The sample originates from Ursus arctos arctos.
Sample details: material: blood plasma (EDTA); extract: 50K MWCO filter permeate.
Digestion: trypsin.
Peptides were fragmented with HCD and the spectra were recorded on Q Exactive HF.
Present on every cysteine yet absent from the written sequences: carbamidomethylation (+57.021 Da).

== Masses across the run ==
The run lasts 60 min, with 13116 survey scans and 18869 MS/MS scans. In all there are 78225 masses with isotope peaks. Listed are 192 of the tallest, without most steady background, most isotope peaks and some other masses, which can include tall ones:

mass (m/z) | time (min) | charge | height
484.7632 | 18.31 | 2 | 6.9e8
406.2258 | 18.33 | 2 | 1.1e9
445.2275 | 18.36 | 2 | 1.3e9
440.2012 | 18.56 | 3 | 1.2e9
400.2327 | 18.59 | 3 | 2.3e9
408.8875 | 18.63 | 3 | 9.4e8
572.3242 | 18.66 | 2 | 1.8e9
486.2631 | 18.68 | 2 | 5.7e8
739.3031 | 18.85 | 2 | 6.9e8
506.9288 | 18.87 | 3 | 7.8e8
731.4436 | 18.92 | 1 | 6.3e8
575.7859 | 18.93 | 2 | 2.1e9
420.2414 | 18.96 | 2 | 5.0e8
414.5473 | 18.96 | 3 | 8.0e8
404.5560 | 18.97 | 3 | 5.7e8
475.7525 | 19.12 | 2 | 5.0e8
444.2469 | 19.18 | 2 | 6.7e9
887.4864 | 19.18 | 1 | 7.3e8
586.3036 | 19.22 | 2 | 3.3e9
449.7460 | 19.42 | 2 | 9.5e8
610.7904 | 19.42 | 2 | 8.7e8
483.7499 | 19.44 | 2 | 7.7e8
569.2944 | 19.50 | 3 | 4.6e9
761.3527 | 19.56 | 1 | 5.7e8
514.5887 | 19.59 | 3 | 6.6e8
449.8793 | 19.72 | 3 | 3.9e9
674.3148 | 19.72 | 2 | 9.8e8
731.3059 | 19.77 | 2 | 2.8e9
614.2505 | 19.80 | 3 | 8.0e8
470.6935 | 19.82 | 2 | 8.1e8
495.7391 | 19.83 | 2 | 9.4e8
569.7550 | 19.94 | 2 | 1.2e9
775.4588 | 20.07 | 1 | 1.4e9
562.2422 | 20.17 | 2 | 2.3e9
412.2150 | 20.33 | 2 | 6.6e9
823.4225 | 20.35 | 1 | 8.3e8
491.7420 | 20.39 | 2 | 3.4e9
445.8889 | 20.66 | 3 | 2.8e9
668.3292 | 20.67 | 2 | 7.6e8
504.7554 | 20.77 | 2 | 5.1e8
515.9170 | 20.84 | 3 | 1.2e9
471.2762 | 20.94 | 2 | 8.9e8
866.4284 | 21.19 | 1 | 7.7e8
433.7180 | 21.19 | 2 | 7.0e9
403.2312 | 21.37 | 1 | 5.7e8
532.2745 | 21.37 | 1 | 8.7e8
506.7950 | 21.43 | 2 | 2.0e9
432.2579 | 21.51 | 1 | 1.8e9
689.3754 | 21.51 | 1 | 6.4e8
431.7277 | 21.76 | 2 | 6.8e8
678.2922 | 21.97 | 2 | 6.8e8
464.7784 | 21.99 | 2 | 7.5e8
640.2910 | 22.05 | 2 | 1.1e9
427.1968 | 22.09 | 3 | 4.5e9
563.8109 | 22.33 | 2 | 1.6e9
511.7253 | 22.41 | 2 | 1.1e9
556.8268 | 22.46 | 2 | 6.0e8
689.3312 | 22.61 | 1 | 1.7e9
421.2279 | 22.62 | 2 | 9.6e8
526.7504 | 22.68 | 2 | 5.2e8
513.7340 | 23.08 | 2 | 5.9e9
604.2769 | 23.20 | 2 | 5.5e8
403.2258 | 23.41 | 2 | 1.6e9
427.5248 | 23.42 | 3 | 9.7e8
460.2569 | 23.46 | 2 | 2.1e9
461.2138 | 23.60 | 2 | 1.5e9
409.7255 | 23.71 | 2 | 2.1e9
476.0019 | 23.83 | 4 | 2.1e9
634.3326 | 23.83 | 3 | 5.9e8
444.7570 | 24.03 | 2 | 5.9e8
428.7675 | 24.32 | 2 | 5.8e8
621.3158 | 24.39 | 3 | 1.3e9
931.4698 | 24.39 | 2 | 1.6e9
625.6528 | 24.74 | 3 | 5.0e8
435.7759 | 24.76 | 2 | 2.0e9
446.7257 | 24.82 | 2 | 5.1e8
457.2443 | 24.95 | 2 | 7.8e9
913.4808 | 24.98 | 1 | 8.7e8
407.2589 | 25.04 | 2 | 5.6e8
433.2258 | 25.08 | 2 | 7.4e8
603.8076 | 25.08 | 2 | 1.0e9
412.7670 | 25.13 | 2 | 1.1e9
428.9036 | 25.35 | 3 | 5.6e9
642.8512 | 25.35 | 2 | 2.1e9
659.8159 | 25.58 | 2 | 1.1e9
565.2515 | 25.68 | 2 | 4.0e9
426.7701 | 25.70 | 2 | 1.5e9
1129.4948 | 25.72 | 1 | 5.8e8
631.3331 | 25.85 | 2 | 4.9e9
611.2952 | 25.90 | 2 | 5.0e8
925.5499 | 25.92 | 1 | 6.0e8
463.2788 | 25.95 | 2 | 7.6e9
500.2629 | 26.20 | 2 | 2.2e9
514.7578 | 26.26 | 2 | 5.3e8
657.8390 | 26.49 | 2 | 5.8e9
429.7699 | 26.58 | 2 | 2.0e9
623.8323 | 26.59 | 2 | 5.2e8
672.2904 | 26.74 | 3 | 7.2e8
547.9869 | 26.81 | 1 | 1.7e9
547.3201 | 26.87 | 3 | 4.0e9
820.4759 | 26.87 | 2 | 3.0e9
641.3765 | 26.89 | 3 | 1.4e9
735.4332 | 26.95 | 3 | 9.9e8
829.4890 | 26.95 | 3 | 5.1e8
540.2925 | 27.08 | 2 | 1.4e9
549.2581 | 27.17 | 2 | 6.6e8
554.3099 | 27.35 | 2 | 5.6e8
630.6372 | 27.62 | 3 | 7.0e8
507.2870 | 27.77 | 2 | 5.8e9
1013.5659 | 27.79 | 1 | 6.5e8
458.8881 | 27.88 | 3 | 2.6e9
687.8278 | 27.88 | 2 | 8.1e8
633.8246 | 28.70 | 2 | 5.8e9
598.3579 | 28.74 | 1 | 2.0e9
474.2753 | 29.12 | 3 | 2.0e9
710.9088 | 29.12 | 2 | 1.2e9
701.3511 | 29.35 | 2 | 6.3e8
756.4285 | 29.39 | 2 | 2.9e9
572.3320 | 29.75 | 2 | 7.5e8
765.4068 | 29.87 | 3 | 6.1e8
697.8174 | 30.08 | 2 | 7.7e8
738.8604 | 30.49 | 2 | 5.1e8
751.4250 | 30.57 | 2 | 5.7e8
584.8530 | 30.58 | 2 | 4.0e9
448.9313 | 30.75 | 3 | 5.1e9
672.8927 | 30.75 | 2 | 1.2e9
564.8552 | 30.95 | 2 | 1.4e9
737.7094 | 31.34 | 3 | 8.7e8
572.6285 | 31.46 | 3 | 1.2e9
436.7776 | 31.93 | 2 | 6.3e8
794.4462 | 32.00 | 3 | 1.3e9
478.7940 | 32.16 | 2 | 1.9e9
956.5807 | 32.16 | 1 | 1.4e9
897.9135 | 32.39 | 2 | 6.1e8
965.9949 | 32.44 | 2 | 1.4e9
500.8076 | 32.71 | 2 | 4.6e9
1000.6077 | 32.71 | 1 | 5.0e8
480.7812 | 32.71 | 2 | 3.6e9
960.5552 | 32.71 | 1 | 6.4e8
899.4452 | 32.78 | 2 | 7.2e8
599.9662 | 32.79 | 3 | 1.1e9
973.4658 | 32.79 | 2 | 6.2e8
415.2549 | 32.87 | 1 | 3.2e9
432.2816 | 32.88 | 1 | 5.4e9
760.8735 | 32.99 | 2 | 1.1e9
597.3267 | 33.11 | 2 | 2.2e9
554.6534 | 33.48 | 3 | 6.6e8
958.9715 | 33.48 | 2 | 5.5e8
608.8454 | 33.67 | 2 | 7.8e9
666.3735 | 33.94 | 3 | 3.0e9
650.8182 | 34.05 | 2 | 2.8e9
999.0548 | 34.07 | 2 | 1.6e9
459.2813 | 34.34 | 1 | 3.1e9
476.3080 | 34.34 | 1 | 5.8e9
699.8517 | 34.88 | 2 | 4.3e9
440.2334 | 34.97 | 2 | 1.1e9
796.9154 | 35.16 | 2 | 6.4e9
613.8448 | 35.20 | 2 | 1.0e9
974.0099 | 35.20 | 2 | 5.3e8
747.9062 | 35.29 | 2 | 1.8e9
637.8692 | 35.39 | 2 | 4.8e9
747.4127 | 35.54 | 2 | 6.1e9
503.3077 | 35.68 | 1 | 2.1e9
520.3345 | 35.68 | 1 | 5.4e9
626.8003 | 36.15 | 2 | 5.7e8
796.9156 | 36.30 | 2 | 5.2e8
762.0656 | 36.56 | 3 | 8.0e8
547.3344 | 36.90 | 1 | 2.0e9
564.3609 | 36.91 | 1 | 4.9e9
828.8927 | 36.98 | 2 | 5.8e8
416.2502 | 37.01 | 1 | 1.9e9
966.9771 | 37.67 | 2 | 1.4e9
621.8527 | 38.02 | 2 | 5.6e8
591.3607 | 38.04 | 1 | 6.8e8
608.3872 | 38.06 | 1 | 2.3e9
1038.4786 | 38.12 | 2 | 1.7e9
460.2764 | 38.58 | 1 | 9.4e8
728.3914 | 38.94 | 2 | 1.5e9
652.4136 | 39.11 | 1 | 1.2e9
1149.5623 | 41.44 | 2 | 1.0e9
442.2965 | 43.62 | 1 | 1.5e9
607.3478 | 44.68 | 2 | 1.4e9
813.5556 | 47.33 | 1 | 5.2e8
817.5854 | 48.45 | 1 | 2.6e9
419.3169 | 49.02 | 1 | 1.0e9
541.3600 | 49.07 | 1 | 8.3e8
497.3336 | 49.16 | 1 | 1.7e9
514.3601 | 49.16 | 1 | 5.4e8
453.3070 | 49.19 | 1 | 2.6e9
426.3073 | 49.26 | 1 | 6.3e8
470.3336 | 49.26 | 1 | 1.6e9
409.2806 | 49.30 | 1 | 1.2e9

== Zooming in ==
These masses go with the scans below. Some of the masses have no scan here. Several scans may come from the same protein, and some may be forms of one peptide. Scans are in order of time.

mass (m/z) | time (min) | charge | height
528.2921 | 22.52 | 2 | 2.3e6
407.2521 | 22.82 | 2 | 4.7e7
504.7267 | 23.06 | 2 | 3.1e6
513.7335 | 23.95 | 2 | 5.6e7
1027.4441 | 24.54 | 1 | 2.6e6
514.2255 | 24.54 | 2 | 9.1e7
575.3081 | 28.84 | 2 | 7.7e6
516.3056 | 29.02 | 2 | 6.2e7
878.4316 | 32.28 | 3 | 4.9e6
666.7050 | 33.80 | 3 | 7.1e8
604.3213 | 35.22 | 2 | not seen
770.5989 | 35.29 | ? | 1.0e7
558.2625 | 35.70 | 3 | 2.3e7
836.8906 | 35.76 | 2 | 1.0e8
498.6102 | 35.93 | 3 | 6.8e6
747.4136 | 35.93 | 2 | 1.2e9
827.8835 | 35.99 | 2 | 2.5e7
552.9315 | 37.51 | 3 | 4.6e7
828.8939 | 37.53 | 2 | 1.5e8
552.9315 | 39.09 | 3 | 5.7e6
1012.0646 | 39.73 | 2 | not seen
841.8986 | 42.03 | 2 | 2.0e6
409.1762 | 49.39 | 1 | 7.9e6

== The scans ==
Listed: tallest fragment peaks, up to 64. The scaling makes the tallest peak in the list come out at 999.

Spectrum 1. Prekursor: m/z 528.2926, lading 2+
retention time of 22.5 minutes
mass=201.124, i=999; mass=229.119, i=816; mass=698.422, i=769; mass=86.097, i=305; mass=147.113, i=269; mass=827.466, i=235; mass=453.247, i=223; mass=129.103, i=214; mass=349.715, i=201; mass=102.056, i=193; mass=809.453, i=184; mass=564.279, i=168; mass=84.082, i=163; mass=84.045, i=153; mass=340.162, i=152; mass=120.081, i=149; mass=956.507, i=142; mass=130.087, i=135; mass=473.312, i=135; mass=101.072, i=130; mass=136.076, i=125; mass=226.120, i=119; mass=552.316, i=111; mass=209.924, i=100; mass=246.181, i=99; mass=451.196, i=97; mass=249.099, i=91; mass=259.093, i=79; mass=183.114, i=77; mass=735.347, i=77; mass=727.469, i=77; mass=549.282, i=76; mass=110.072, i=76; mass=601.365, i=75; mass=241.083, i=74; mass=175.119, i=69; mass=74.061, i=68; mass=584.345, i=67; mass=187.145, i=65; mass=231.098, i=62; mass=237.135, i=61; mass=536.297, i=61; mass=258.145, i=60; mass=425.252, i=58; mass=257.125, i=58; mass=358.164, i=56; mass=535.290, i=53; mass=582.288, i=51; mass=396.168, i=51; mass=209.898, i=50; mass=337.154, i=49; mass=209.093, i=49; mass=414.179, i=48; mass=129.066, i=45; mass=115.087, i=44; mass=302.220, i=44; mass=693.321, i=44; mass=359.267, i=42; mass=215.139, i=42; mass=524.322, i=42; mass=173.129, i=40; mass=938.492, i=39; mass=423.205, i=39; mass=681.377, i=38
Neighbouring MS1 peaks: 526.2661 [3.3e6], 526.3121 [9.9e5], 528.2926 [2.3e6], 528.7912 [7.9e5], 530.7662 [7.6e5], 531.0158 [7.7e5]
Top hit: VEEPQNLVK (confidence 99%)
Source protein: Albumin (ALB, A0A384C9B0, Ursus maritimus)
Peak assignments:
- 84.045: immonium E-H2O
- 84.082: immonium K-NH3
- 86.097: immonium L/I
- 101.072: immonium Q
- 102.056: immonium E
- 129.103: y1-H2O
- 130.087: y1-NH3
- 147.113: y1
- 201.124: a2
- 226.120: internal PQ
- 229.119: b2
- 231.098: internal EE-CO
- 241.083: internal EE-H2O
- 246.181: y2
- 259.093: internal EE
- 340.162: internal PQN
- 349.715: y6(2+)
- 358.164: b3
- 359.267: y3
- 453.247: internal PQNL
- 473.312: y4
- 552.316: internal PQNLV
- 584.345: y5-NH3
- 601.365: y5
- 698.422: y6
- 809.453: y7-H2O
- 827.466: y7
- 938.492: y8-H2O
- 956.507: y8

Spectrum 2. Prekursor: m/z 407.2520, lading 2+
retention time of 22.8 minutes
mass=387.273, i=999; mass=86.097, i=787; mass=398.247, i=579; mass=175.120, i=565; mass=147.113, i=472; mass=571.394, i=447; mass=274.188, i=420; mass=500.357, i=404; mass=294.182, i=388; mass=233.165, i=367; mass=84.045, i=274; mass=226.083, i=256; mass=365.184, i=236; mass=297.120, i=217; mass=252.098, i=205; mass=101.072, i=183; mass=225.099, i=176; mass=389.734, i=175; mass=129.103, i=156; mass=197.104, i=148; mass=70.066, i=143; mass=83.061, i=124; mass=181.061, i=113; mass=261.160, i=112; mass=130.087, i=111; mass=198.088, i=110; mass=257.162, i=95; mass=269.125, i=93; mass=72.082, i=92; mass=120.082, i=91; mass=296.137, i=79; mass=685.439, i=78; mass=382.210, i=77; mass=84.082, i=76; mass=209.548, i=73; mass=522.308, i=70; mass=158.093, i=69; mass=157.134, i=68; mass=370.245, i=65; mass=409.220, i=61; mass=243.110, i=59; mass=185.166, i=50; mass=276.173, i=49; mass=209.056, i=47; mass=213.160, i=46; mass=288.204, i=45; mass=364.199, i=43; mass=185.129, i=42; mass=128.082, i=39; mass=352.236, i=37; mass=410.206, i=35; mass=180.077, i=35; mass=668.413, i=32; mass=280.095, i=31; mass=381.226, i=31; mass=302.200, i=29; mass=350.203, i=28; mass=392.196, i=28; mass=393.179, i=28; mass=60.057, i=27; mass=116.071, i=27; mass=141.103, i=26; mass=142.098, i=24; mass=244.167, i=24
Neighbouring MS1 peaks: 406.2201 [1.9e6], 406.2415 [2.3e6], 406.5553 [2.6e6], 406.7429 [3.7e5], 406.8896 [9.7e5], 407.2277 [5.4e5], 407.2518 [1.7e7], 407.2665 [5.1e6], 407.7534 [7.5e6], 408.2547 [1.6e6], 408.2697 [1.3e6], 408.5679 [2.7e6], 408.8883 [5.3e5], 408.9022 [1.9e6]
Top hit: QNALLVR (confidence 50%); alternatively QNALIVR (confidence 50%)
The I/L forms fit the peaks equally well.
Source protein: Albumin (ALB, A0A384C9B0, Ursus maritimus)
Peak assignments (best match):
- 72.082: immonium V
- 84.045: immonium Q-NH3
- 86.097: immonium L/I
- 101.072: a1
- 157.134: internal AL-CO
- 158.093: y1-NH3
- 175.120: y1
- 185.129: internal AL
- 185.166: internal LV-CO
- 213.160: internal LV
- 225.099: b2-H2O
- 226.083: b2-NH3
- 243.110: b2
- 257.162: y2-NH3
- 274.188: y2
- 296.137: b3-H2O
- 297.120: b3-NH3
- 370.245: y3-NH3
- 387.273: y3
- 398.247: p-H2O(2+)
- 409.220: b4-H2O
- 410.206: b4-NH3
- 500.357: y4
- 522.308: b5-H2O
- 571.394: y5
- 668.413: y6-NH3
- 685.439: y6

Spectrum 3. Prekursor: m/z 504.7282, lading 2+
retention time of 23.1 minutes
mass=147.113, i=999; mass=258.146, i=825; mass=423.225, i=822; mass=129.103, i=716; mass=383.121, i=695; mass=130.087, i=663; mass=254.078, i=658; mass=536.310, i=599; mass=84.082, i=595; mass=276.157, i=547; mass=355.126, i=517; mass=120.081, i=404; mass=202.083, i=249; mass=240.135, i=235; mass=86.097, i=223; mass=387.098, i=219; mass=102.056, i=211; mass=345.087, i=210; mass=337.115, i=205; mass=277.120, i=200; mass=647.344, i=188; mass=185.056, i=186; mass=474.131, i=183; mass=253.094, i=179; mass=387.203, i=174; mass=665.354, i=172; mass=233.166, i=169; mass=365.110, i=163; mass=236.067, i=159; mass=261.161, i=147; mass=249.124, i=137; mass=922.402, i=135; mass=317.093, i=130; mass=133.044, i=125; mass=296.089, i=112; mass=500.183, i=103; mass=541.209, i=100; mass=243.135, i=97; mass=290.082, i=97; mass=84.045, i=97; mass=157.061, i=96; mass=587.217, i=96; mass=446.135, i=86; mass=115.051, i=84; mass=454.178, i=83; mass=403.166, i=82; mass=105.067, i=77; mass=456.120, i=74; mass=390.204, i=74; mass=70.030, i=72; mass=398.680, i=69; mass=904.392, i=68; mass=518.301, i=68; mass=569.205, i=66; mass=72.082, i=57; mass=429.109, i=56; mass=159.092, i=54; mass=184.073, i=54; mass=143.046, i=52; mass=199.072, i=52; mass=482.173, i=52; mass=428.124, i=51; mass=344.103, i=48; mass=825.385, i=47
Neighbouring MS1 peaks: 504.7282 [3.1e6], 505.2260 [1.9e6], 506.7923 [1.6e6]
Top hit: S(-18.01)NCELFEK (confidence 55%); alternatively SNCE(-18.01)LFEK (confidence 30%)
Same sequence; the site is what is uncertain.
Source protein: Albumin (ALB, A0A384C9B0, Ursus maritimus)
Peak assignments (best match):
- 84.045: immonium E-H2O
- 84.082: immonium K-NH3
- 86.097: immonium L/I
- 102.056: immonium E
- 120.081: immonium F
- 129.103: y1-H2O
- 130.087: y1-NH3
- 133.044: immonium C(cam)
- 147.113: y1
- 184.073: b2
- 233.166: internal LF-CO
- 243.135: internal EL
- 249.124: internal FE-CO
- 258.146: y2-H2O
- 261.161: internal LF
- 276.157: y2
- 277.120: internal FE
- 290.082: internal CE
- 344.103: b3
- 390.204: internal ELF
- 403.166: internal CEL
- 423.225: y3
- 456.120: b4-NH3
- 518.301: y4-H2O
- 536.310: y4
- 569.205: b5-NH3
- 647.344: y5-H2O
- 665.354: y5
- 825.385: y6
- 922.402: y7-NH3

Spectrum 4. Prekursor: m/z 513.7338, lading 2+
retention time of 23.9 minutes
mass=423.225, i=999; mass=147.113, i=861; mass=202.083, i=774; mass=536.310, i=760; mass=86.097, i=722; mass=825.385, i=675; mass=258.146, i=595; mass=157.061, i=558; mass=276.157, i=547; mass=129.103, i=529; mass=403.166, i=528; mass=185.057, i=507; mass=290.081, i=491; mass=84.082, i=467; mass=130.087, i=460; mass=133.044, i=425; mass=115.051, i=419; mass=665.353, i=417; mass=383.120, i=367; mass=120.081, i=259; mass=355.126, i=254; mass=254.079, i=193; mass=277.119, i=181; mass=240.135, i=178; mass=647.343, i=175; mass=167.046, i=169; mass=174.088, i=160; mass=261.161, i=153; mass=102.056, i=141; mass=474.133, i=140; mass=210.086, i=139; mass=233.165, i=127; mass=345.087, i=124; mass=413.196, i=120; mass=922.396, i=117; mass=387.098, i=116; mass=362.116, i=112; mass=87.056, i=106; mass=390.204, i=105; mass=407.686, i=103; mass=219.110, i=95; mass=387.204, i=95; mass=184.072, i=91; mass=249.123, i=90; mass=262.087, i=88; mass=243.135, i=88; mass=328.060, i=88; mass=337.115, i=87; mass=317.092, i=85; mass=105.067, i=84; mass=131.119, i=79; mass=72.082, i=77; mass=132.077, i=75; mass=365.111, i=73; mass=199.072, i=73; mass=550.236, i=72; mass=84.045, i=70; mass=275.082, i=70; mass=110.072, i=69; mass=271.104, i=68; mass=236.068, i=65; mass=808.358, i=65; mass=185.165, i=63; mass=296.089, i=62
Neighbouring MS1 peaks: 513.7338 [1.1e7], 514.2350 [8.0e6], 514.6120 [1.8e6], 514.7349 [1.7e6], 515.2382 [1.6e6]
Top hit: SNCELFEK (confidence 99%)
Source protein: Albumin (ALB, A0A384C9B0, Ursus maritimus)
Peak assignments:
- 84.045: immonium E-H2O
- 84.082: immonium K-NH3
- 86.097: immonium L/I
- 87.056: immonium N
- 102.056: immonium E
- 120.081: immonium F
- 129.103: y1-H2O
- 130.087: y1-NH3
- 133.044: immonium C(cam)
- 147.113: y1
- 174.088: a2
- 184.072: b2-H2O
- 185.057: b2-NH3
- 202.083: b2
- 233.165: internal LF-CO
- 243.135: internal EL
- 249.123: internal FE-CO
- 258.146: y2-H2O
- 261.161: internal LF
- 262.087: internal CE-CO
- 275.082: internal NC
- 276.157: y2
- 277.119: internal FE
- 290.081: internal CE
- 345.087: b3-NH3
- 362.116: b3
- 390.204: internal ELF
- 403.166: internal CEL
- 413.196: y6(2+)
- 423.225: y3
- 474.133: b4-NH3
- 536.310: y4
- 550.236: internal CELF
- 647.343: y5-H2O
- 665.353: y5
- 808.358: y6-NH3
- 825.385: y6
- 922.396: y7-NH3

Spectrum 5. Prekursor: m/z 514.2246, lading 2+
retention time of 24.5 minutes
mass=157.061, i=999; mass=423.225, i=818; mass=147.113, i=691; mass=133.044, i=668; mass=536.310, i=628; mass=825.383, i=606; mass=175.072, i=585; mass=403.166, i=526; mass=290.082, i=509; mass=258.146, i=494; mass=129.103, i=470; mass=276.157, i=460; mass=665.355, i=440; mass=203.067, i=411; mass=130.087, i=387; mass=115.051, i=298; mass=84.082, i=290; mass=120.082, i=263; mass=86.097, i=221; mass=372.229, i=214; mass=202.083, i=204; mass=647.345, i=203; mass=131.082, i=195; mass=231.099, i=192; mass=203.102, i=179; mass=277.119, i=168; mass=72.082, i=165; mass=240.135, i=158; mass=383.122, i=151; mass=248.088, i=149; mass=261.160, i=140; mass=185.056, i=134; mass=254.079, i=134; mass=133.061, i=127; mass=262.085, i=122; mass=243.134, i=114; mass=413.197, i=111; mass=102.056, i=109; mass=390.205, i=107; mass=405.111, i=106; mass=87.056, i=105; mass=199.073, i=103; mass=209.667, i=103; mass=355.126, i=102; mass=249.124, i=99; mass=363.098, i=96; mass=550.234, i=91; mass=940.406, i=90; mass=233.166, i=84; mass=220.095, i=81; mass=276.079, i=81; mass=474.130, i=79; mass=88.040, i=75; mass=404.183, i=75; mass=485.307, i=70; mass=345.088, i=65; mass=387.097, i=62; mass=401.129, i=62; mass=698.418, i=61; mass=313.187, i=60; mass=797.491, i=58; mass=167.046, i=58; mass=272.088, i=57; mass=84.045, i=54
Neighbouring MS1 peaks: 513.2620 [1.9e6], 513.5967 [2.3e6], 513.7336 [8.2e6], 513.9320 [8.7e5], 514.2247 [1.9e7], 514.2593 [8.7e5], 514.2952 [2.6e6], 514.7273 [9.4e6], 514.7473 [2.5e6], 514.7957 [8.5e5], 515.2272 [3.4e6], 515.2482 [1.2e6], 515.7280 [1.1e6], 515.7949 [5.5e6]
Against scan 4, this peptide measures about 0.98 Da heavier. Recurring here: that scan's y1, y2, y3, y4, y5, y6 and y6(2+). Moved by the same mass: that scan's b2 to 203.067, b3 to 363.098.
Top hit: SN(+0.98)CELFEK (confidence 99%)
Source protein: Albumin (ALB, A0A384C9B0, Ursus maritimus)
Peak assignments:
- 84.045: immonium E-H2O
- 84.082: immonium K-NH3
- 86.097: immonium L/I
- 102.056: immonium E
- 120.082: immonium F
- 129.103: y1-H2O
- 130.087: y1-NH3
- 133.044: immonium C(cam)
- 147.113: y1
- 175.072: a2
- 185.056: b2-H2O
- 203.067: b2
- 233.166: internal LF-CO
- 243.134: internal EL
- 249.124: internal FE-CO
- 258.146: y2-H2O
- 261.160: internal LF
- 262.085: internal CE-CO
- 276.157: y2
- 277.119: internal FE
- 290.082: internal CE
- 345.088: b3-H2O
- 363.098: b3
- 387.097: internal N(+0.98)CE-H2O
- 390.205: internal ELF
- 403.166: internal CEL
- 405.111: internal N(+0.98)CE
- 413.197: y6(2+)
- 423.225: y3
- 474.130: b4-H2O
- 536.310: y4
- 550.234: internal CELF
- 647.345: y5-H2O
- 665.355: y5
- 825.383: y6
- 940.406: y7

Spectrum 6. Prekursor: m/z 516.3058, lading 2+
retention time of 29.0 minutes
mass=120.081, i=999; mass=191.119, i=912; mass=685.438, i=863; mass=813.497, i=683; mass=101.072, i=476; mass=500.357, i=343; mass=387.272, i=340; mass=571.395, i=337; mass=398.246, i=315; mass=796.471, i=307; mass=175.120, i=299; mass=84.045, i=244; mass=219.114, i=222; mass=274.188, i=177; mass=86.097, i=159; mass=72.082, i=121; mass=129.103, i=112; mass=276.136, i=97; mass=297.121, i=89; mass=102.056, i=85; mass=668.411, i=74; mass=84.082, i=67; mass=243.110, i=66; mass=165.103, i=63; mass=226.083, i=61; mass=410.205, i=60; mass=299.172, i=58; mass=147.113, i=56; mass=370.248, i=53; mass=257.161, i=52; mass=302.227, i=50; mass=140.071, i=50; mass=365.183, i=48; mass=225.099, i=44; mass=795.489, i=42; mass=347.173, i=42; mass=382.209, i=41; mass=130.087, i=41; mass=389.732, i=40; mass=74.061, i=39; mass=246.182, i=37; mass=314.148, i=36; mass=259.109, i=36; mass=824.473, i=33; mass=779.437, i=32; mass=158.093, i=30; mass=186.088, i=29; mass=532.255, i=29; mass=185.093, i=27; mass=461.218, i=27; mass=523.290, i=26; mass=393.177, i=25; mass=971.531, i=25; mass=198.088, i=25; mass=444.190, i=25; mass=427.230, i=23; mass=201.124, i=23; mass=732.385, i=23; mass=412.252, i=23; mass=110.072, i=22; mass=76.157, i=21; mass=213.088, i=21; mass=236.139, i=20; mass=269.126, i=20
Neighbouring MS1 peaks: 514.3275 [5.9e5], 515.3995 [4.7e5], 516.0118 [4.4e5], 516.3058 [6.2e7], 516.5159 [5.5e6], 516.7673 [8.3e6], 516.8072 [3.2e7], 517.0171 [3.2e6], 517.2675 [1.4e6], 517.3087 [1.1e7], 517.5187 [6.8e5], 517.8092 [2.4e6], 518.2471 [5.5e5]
Top hit: AFQNALLVR (confidence 99%)
Source protein: Albumin (ALB, A0A384C9B0, Ursus maritimus)
Peak assignments:
- 72.082: immonium V
- 84.045: immonium Q-NH3
- 86.097: immonium L/I
- 101.072: immonium Q
- 120.081: immonium F
- 158.093: y1-NH3
- 175.120: y1
- 186.088: internal NA
- 191.119: a2
- 219.114: b2
- 243.110: internal QN
- 257.161: y2-NH3
- 274.188: y2
- 276.136: internal FQ
- 299.172: internal NAL
- 314.148: internal QNA
- 347.173: b3
- 370.248: y3-NH3
- 387.272: y3
- 427.230: internal QNAL
- 444.190: b4-NH3
- 461.218: b4
- 500.357: y4
- 532.255: b5
- 571.395: y5
- 668.411: y6-NH3
- 685.438: y6
- 796.471: y7-NH3
- 813.497: y7

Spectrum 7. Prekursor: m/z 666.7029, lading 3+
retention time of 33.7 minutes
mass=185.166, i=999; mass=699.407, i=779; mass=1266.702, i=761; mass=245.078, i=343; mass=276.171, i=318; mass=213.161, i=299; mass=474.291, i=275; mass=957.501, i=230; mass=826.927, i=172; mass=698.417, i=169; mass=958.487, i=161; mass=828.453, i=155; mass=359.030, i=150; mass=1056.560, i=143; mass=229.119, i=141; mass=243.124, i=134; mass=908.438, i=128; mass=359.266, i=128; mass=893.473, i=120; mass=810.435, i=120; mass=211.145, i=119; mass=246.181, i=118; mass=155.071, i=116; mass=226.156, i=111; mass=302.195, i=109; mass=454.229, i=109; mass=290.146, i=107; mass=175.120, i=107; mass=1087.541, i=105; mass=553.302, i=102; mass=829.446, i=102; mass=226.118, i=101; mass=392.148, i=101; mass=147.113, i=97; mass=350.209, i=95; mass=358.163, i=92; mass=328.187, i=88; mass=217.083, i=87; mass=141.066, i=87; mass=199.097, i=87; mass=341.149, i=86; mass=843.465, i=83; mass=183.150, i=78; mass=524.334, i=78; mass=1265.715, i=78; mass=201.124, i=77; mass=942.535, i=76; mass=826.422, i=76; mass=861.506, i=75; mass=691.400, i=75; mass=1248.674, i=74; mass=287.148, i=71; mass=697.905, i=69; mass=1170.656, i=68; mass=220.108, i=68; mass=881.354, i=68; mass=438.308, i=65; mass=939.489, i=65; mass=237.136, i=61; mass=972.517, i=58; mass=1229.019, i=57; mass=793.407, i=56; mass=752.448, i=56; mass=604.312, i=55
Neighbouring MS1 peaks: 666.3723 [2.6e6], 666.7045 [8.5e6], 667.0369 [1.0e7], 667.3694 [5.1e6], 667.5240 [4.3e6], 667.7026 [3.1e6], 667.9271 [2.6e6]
Compared with scan 1, the neutral mass is about 942.52 Da heavier. The peaks in common include that scan's y1, y2 and y3.
Top hit: VLDEFKPLVEEPQN(+0.98)LVK (confidence 98%)
Source protein: Albumin (ALB, A0A384C9B0, Ursus maritimus)
Peak assignments:
- 147.113: y1
- 183.150: internal PL-CO
- 185.166: a2
- 201.124: internal LD-CO
- 211.145: internal PL
- 213.161: b2
- 217.083: internal DE-CO
- 226.118: internal PQ
- 226.156: internal KP
- 229.119: internal LD
- 245.078: internal DE
- 246.181: y2
- 276.171: internal FK
- 328.187: b3
- 341.149: internal PQN(+0.98)
- 350.209: y6(2+)
- 358.163: internal LDE
- 359.266: y3
- 392.148: internal DEF
- 438.308: internal KPLV
- 454.229: internal PQN(+0.98)L
- 474.291: y4
- 553.302: internal PQN(+0.98)LV
- 697.905: y12(2+)
- 699.407: y6
- 810.435: y7-H2O
- 828.453: y7
- 829.446: b7
- 893.473: y15(2+)
- 939.489: y8-H2O
- 942.535: b8
- 957.501: y8
- 1056.560: y9
- 1170.656: b10
- 1248.674: y11-H2O
- 1266.702: y11

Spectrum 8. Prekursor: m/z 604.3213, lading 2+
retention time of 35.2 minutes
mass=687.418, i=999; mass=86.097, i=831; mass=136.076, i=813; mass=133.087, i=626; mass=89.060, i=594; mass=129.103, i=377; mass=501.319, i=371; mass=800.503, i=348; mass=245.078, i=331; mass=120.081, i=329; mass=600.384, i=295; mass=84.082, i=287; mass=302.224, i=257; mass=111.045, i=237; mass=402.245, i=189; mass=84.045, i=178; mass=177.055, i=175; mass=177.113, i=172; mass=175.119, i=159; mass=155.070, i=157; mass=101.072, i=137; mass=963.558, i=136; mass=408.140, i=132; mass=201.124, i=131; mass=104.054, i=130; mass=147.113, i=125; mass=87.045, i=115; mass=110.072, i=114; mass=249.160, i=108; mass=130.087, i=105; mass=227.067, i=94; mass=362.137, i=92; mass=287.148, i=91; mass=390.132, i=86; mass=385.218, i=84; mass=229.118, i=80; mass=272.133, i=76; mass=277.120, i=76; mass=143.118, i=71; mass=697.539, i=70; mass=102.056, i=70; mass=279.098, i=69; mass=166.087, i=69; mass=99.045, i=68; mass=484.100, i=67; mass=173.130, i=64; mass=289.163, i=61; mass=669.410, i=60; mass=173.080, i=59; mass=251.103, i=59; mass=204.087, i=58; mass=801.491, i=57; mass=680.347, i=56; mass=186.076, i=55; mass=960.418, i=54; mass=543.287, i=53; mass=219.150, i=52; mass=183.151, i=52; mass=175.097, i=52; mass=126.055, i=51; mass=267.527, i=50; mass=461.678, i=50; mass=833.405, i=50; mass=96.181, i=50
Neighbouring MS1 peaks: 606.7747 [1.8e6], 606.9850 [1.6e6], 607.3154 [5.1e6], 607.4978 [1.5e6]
Top hit: EDYLSVVLNR (confidence 99%)
Source protein: Albumin (ALB, A0A384C9B0, Ursus maritimus)
Peak assignments:
- 84.045: immonium E-H2O
- 86.097: immonium L/I
- 102.056: a1
- 136.076: immonium Y
- 173.130: internal LS-CO
- 175.119: y1
- 201.124: internal LS
- 227.067: b2-H2O
- 245.078: b2
- 251.103: internal DY-CO
- 272.133: y2-NH3
- 279.098: internal DY
- 289.163: y2
- 385.218: y3-NH3
- 390.132: b3-H2O
- 402.245: y3
- 408.140: b3
- 501.319: y4
- 600.384: y5
- 669.410: y6-H2O
- 687.418: y6
- 800.503: y7
- 963.558: y8

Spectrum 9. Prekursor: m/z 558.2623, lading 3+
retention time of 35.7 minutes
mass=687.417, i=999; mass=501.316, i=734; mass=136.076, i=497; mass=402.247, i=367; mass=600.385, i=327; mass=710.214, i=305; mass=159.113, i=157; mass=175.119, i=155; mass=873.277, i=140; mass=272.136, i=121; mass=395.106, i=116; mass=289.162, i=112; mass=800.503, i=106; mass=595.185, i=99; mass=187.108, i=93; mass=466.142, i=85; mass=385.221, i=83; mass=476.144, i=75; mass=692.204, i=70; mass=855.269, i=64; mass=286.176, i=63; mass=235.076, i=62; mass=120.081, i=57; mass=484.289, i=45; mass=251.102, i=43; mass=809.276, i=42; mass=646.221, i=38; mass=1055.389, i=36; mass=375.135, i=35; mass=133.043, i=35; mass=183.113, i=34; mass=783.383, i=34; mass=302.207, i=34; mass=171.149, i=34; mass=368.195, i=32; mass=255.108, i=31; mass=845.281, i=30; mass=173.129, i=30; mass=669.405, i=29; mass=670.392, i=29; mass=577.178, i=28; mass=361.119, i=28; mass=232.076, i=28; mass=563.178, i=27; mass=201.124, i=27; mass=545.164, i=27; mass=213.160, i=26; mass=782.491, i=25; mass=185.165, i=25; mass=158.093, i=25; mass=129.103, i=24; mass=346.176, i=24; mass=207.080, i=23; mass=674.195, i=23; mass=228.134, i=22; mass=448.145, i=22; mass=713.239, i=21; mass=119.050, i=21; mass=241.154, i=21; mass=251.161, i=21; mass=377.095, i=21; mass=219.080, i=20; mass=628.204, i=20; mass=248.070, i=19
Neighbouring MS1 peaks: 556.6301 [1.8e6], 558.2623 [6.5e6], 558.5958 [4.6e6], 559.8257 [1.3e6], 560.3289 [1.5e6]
Against scan 8, the neutral mass is about 465.14 Da heavier. Shared peaks include scan 8's y1, y2, y3, y4, y5, y6 and y7. Moved by the same mass: scan 8's b2 to 710.214 (b6 here), b3 to 873.277 (b7 here).
Top hit: M(+15.99)SCAEDYLSVVLNR (confidence 99%)
Source protein: Albumin (ALB, A0A384C9B0, Ursus maritimus)
Peak assignments:
- 133.043: immonium C(cam)
- 136.076: immonium Y
- 158.093: y1-NH3
- 159.113: internal SV-CO
- 173.129: internal LS-CO
- 175.119: y1
- 183.113: internal LS-H2O
- 185.165: internal VL-CO
- 187.108: internal SV
- 201.124: internal LS
- 207.080: a2
- 213.160: internal VL
- 228.134: internal LN
- 232.076: internal CA
- 235.076: b2
- 248.070: internal SC
- 251.161: y4(2+)
- 272.136: y2-NH3
- 286.176: internal SVV
- 289.162: y2
- 361.119: internal CAE
- 377.095: b3-H2O
- 385.221: y3-NH3
- 395.106: b3
- 402.247: y3
- 466.142: b4
- 476.144: internal CAED
- 484.289: y4-NH3
- 501.316: y4
- 577.178: b5-H2O
- 595.185: b5
- 600.385: y5
- 669.405: y6-H2O
- 670.392: y6-NH3
- 687.417: y6
- 692.204: b6-H2O
- 710.214: b6
- 782.491: y7-H2O
- 800.503: y7
- 809.276: b7-CH4SO
- 845.281: a7
- 855.269: b7-H2O
- 873.277: b7
- 1055.389: b9-H2O

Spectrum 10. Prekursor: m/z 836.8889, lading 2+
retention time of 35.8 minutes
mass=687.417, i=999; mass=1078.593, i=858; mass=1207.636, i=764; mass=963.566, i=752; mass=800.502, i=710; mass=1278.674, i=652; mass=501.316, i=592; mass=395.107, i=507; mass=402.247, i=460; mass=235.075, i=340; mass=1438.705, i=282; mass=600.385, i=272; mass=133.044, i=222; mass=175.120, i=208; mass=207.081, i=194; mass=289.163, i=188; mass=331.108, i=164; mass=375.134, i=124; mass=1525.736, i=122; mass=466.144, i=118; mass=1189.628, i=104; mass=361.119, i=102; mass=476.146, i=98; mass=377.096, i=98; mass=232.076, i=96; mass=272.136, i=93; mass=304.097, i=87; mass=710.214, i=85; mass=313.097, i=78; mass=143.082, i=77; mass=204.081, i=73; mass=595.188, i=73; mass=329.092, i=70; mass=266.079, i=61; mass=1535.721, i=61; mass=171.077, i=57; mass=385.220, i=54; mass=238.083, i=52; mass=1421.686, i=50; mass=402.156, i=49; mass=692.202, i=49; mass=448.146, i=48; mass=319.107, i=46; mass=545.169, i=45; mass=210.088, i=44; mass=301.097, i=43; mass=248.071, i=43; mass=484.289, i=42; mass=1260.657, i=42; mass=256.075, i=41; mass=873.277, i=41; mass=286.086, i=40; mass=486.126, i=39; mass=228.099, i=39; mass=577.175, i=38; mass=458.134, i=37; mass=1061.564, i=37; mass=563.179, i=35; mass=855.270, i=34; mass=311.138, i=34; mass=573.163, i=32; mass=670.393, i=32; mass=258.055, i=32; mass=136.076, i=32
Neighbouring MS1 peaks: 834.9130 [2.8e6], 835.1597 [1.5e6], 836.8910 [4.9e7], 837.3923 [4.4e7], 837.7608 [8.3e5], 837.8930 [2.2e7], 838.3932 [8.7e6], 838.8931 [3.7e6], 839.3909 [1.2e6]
Same neutral mass as scan 9, at another charge and at about the same time. The peaks in common include that scan's b7, y1, y2, y3, y4, y5, y6 and y7.
Top hit: M(+15.99)SCAEDYLSVVLNR (confidence 99%)
Source protein: Albumin (ALB, A0A384C9B0, Ursus maritimus)
Peak assignments:
- 133.044: immonium C(cam)
- 136.076: immonium Y
- 171.077: b2-CH4SO
- 175.120: y1
- 204.081: internal CA-CO
- 207.081: a2
- 232.076: internal CA
- 235.075: b2
- 248.071: internal SC
- 272.136: y2-NH3
- 289.163: y2
- 301.097: internal SCA-H2O
- 319.107: internal SCA
- 331.108: b3-CH4SO
- 361.119: internal CAE
- 377.096: b3-H2O
- 385.220: y3-NH3
- 395.107: b3
- 402.247: y3
- 466.144: b4
- 476.146: internal CAED
- 484.289: y4-NH3
- 501.316: y4
- 577.175: b5-H2O
- 595.188: b5
- 600.385: y5
- 670.393: y6-NH3
- 687.417: y6
- 692.202: b6-H2O
- 710.214: b6
- 800.502: y7
- 855.270: b7-H2O
- 873.277: b7
- 963.566: y8
- 1061.564: y9-NH3
- 1078.593: y9
- 1189.628: y10-H2O
- 1207.636: y10
- 1260.657: y11-H2O
- 1278.674: y11
- 1421.686: y12-NH3
- 1438.705: y12
- 1525.736: y13

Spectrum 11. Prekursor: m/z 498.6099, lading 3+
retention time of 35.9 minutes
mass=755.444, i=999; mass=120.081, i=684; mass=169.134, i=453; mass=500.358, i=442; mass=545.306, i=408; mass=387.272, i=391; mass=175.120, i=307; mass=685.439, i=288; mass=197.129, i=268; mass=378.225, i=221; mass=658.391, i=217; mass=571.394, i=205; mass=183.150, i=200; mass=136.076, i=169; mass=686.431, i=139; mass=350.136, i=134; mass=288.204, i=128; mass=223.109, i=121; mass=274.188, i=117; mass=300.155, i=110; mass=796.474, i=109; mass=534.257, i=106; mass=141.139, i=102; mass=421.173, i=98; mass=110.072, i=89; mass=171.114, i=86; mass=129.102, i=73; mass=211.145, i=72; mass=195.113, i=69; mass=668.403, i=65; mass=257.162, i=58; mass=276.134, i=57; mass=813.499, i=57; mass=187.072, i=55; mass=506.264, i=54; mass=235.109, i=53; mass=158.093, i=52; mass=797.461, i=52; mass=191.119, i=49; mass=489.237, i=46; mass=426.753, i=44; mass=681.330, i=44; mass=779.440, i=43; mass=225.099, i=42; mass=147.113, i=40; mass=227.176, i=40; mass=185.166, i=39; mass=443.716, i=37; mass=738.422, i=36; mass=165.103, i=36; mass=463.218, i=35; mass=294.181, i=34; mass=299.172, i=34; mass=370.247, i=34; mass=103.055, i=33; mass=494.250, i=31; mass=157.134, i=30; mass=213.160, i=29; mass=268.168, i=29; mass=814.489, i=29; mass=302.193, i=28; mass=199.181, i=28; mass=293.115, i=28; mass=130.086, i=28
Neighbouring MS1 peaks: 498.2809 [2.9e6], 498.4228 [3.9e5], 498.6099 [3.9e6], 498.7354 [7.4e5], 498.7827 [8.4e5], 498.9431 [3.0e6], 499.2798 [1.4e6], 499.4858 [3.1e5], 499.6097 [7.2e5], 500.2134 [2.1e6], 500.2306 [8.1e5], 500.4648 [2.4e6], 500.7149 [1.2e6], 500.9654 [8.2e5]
Against scan 6, the neutral mass is about 462.21 Da heavier. The peaks in common include that scan's y1, y2, y3, y4, y5, y6 and y7. Moved by the same mass: that scan's b2 to 681.330 (b6 here).
Top hit: LGEYAFQNALLVR (confidence 99%)
Source protein: Albumin (ALB, A0A384C9B0, Ursus maritimus)
Peak assignments:
- 120.081: immonium F
- 136.076: immonium Y
- 158.093: y1-NH3
- 171.114: b2
- 175.120: y1
- 185.166: internal LV-CO
- 187.072: internal GE
- 199.181: internal LL-CO
- 213.160: internal LV
- 227.176: internal LL
- 235.109: internal YA
- 257.162: y2-NH3
- 274.188: y2
- 276.134: internal FQ
- 293.115: internal EY
- 299.172: internal NAL
- 300.155: b3
- 350.136: internal GEY
- 370.247: y3-NH3
- 387.272: y3
- 421.173: internal GEYA
- 463.218: b4
- 500.358: y4
- 506.264: a5
- 534.257: b5
- 571.394: y5
- 681.330: b6
- 685.439: y6
- 796.474: y7-NH3
- 813.499: y7

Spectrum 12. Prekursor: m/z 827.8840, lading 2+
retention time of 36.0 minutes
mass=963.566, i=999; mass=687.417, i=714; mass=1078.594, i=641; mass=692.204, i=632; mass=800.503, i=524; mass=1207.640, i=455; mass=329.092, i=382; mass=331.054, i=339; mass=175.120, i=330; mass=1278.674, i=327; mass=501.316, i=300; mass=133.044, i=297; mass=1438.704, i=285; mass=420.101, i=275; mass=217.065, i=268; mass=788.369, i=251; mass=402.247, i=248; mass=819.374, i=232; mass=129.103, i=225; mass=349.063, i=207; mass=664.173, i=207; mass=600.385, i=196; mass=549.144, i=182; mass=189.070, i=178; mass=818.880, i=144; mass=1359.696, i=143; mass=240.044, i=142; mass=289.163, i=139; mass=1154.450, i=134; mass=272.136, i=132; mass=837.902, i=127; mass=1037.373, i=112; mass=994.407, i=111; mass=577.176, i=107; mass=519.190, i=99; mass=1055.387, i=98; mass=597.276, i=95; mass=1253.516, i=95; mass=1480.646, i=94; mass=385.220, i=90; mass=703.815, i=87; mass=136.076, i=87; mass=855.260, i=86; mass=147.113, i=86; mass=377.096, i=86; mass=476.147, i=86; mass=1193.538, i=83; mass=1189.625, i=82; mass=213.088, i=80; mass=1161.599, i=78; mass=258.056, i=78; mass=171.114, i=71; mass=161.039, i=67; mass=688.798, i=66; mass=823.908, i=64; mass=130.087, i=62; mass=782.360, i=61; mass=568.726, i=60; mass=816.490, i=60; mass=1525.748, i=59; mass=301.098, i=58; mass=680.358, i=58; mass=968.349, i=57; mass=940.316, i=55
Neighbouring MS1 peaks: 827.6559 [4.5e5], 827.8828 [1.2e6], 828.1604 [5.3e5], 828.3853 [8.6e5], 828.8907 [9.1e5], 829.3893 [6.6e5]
Relative to scan 10, this peptide measures about 18.01 Da lighter. The peaks in common include scan 10's y5, y6, y7, y8, y9, y10, y11 and y12. Shifted by that mass: scan 10's b2 to 217.065, b3 to 377.096, b5 to 577.176, b6 to 692.204, b7 to 855.260.
Top hit: M(+15.99)S(-18.01)CAEDYLSVVLNR (confidence 90%)
Source protein: Albumin (ALB, A0A384C9B0, Ursus maritimus)
Peak assignments:
- 133.044: immonium C(cam)
- 136.076: immonium Y
- 175.120: y1
- 189.070: a2
- 217.065: b2
- 272.136: y2-NH3
- 289.163: y2
- 301.098: internal S(-18.01)CA
- 377.096: b3
- 385.220: y3-NH3
- 402.247: y3
- 476.147: internal CAED
- 501.316: y4
- 577.176: b5
- 600.385: y5
- 687.417: y6
- 692.204: b6
- 800.503: y7
- 818.880: p-H2O(2+)
- 819.374: p-NH3(2+)
- 855.260: b7
- 963.566: y8
- 968.349: b8
- 1037.373: b9-H2O
- 1055.387: b9
- 1078.594: y9
- 1154.450: b10
- 1189.625: y10-H2O
- 1207.640: y10
- 1253.516: b11
- 1278.674: y11
- 1438.704: y12
- 1480.646: b13

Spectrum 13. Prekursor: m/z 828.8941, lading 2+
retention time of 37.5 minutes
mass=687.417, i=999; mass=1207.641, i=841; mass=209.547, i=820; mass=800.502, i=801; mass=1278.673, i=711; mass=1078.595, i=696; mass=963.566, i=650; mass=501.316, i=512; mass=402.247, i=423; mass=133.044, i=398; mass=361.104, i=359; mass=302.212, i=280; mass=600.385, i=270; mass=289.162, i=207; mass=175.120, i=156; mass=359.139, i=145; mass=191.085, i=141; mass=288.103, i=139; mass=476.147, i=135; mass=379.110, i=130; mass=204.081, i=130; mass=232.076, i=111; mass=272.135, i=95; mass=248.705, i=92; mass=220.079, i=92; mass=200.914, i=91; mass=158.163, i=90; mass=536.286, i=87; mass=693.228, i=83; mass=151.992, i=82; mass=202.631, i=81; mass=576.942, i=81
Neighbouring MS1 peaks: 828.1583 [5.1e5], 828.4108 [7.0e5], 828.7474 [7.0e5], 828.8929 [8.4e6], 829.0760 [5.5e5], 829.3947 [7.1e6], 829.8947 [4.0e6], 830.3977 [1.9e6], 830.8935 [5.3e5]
Against scan 10, this peptide measures about 15.99 Da lighter. Recurring here: that scan's y4, y5, y6, y7, y8, y9, y10 and y11. Shifted by that mass: scan 10's b3 to 379.110.
Top hit: MSCAEDYLSVVLNR (confidence 99%)
Source protein: Albumin (ALB, A0A384C9B0, Ursus maritimus)
Peak assignments:
- 133.044: immonium C(cam)
- 175.120: y1
- 191.085: a2
- 204.081: internal CA-CO
- 232.076: internal CA
- 272.135: y2-NH3
- 289.162: y2
- 361.104: b3-H2O
- 379.110: b3
- 402.247: y3
- 476.147: internal CAED
- 501.316: y4
- 600.385: y5
- 687.417: y6
- 800.502: y7
- 963.566: y8
- 1078.595: y9
- 1207.641: y10
- 1278.673: y11

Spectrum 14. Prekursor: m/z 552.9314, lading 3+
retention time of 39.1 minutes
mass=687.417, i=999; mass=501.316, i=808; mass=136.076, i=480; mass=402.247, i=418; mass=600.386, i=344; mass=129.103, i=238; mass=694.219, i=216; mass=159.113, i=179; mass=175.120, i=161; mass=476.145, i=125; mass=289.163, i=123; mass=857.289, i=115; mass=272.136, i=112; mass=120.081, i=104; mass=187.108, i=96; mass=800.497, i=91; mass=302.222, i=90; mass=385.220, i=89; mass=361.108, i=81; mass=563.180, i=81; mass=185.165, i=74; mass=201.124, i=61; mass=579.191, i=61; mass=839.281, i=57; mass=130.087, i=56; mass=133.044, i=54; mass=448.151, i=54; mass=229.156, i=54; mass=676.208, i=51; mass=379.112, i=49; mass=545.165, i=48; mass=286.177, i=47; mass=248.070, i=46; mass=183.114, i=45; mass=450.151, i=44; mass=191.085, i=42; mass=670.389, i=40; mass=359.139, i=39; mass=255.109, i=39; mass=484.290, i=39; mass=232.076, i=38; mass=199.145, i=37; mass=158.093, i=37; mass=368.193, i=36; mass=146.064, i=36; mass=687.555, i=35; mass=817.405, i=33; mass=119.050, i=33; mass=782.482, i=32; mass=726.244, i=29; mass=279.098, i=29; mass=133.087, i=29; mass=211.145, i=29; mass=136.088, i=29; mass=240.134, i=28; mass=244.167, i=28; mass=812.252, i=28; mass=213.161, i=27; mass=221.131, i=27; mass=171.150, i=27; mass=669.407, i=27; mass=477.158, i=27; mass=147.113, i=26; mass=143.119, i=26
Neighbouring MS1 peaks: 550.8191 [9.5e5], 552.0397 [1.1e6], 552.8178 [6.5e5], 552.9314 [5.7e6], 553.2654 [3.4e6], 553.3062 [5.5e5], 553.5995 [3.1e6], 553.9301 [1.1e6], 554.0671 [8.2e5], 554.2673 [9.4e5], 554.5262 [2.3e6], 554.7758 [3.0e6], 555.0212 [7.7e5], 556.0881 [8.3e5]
The same neutral mass as scan 13, at another charge, but 2 min later. Recurring here: scan 13's b3, y1, y2, y3, y4, y5, y6 and y7.
Top hit: MSCAEDYLSVVLNR (confidence 99%)
Source protein: Albumin (ALB, A0A384C9B0, Ursus maritimus)
Peak assignments:
- 133.044: immonium C(cam)
- 136.076: immonium Y
- 158.093: y1-NH3
- 159.113: internal SV-CO
- 171.150: internal VV-CO
- 175.120: y1
- 183.114: internal LS-H2O
- 185.165: internal VL-CO
- 187.108: internal SV
- 191.085: a2
- 199.145: internal VV
- 201.124: internal LS
- 213.161: internal VL
- 232.076: internal CA
- 248.070: internal SC
- 272.136: y2-NH3
- 279.098: internal DY
- 286.177: internal SVV
- 289.163: y2
- 379.112: b3
- 385.220: y3-NH3
- 402.247: y3
- 448.151: internal SCAE
- 450.151: b4
- 476.145: internal CAED
- 484.290: y4-NH3
- 501.316: y4
- 579.191: b5
- 600.386: y5
- 669.407: y6-H2O
- 670.389: y6-NH3
- 676.208: b6-H2O
- 687.417: y6
- 694.219: b6
- 782.482: y7-H2O
- 800.497: y7
- 839.281: b7-H2O
- 857.289: b7

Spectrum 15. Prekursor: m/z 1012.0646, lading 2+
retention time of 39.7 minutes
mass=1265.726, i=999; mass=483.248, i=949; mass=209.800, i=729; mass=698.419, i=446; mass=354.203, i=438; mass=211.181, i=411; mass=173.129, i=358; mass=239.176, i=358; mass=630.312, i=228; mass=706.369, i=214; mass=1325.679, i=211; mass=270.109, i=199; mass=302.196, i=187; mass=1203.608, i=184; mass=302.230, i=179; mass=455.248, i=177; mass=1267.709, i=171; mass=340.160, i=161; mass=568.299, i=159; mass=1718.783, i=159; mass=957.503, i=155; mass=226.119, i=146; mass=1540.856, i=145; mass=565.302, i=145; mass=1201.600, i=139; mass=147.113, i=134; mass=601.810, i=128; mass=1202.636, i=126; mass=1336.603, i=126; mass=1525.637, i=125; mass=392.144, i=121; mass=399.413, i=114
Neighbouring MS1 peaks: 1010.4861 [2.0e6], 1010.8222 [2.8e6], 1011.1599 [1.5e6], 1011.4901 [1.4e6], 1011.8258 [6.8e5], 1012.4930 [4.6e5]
Top hit: (+26.02)-VLDEFKPLVEEPQNLVK (confidence 40%)
Source protein: Albumin (ALB, A0A384C9B0, Ursus maritimus), if the peptide is right
Peak assignments:
- 147.113: y1
- 211.181: a2
- 226.119: internal PQ
- 239.176: b2
- 340.160: internal PQN
- 354.203: b3
- 392.144: internal DEF
- 455.248: a4
- 483.248: b4
- 568.299: internal PLVEE
- 630.312: b5
- 698.419: y6
- 1265.726: y11
- 1325.679: b11
- 1540.856: y13

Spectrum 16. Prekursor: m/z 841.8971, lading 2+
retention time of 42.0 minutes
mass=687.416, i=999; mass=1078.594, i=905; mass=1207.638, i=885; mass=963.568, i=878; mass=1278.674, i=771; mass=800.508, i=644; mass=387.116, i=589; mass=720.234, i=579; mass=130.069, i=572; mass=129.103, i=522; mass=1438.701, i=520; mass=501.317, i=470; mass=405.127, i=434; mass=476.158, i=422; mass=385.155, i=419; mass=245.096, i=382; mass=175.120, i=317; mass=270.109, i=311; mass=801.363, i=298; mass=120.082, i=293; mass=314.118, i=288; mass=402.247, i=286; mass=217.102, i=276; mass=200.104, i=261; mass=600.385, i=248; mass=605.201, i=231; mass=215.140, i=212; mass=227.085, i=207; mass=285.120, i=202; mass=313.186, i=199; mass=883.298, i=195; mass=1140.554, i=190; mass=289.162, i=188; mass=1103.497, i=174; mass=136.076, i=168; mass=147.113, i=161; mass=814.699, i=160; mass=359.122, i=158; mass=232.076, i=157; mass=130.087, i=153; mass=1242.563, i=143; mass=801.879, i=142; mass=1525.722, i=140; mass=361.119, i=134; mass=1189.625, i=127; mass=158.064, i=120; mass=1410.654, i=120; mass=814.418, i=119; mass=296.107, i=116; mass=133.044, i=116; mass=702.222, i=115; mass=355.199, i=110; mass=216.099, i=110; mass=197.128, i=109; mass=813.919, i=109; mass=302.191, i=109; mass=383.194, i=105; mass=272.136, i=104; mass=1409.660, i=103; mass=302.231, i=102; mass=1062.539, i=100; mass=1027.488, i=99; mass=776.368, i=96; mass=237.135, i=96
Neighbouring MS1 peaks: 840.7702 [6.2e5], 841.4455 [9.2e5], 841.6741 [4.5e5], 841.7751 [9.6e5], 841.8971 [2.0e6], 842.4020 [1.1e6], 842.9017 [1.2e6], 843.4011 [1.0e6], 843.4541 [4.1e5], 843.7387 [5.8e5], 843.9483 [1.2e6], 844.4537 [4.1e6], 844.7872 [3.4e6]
Compared with scan 13, this peptide measures about 26.01 Da heavier. The peaks in common include that scan's y4, y5, y6, y7, y8, y9, y10 and y11. Shifted by that mass: that scan's b3 to 405.127.
Top hit: (+26.02)-MSCAEDYLSVVLNR (confidence 90%)
Source protein: Albumin (ALB, A0A384C9B0, Ursus maritimus)
Peak assignments:
- 130.069: a1
- 133.044: immonium C(cam)
- 136.076: immonium Y
- 158.064: b1
- 175.120: y1
- 217.102: a2
- 227.085: b2-H2O
- 232.076: internal CA
- 245.096: b2
- 272.136: y2-NH3
- 289.162: y2
- 361.119: internal CAE
- 387.116: b3-H2O
- 402.247: y3
- 405.127: b3
- 476.158: b4
- 501.317: y4
- 600.385: y5
- 605.201: b5
- 687.416: y6
- 702.222: b6-H2O
- 720.234: b6
- 800.508: y7
- 883.298: b7
- 963.568: y8
- 1078.594: y9
- 1189.625: y10-H2O
- 1207.638: y10
- 1278.674: y11
- 1438.701: y12
- 1525.722: y13

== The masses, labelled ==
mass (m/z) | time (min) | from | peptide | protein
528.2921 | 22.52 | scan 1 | VEEPQNLVK | ALB
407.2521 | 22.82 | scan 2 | QNALLVR (I or L uncertain) | ALB
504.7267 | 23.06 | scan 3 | S(-18.01)NCELFEK (site uncertain) | ALB
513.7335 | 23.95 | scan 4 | SNCELFEK | ALB
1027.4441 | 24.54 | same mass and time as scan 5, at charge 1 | SN(+0.98)CELFEK | ALB
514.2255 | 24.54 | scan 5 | SN(+0.98)CELFEK | ALB
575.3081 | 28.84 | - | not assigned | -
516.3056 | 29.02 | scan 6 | AFQNALLVR | ALB
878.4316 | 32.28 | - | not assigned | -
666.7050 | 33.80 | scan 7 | VLDEFKPLVEEPQN(+0.98)LVK | ALB
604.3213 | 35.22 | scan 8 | EDYLSVVLNR | ALB
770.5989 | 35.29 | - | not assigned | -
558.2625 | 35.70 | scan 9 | M(+15.99)SCAEDYLSVVLNR | ALB
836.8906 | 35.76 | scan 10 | M(+15.99)SCAEDYLSVVLNR | ALB
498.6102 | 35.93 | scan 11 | LGEYAFQNALLVR | ALB
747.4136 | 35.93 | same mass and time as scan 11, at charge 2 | LGEYAFQNALLVR | ALB
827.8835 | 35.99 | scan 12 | M(+15.99)S(-18.01)CAEDYLSVVLNR | ALB
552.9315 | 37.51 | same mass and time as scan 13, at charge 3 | MSCAEDYLSVVLNR | ALB
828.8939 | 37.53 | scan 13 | MSCAEDYLSVVLNR | ALB
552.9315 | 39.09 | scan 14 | MSCAEDYLSVVLNR | ALB
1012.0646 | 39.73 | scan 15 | (+26.02)-VLDEFKPLVEEPQNLVK (only a guess) | ALB, if the peptide is right
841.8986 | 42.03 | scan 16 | (+26.02)-MSCAEDYLSVVLNR | ALB
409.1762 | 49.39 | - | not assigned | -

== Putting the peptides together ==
- Scans 1, 2, 3, 4, 5, 6, 7, 8, 9, 10, 11, 12, 13, 14 and 16: 8 peptides of Albumin (ALB, A0A384C9B0, Ursus maritimus). These scans cover residues 397-434 and 470-483 of its 608 residues. Scan 15 may belong here too.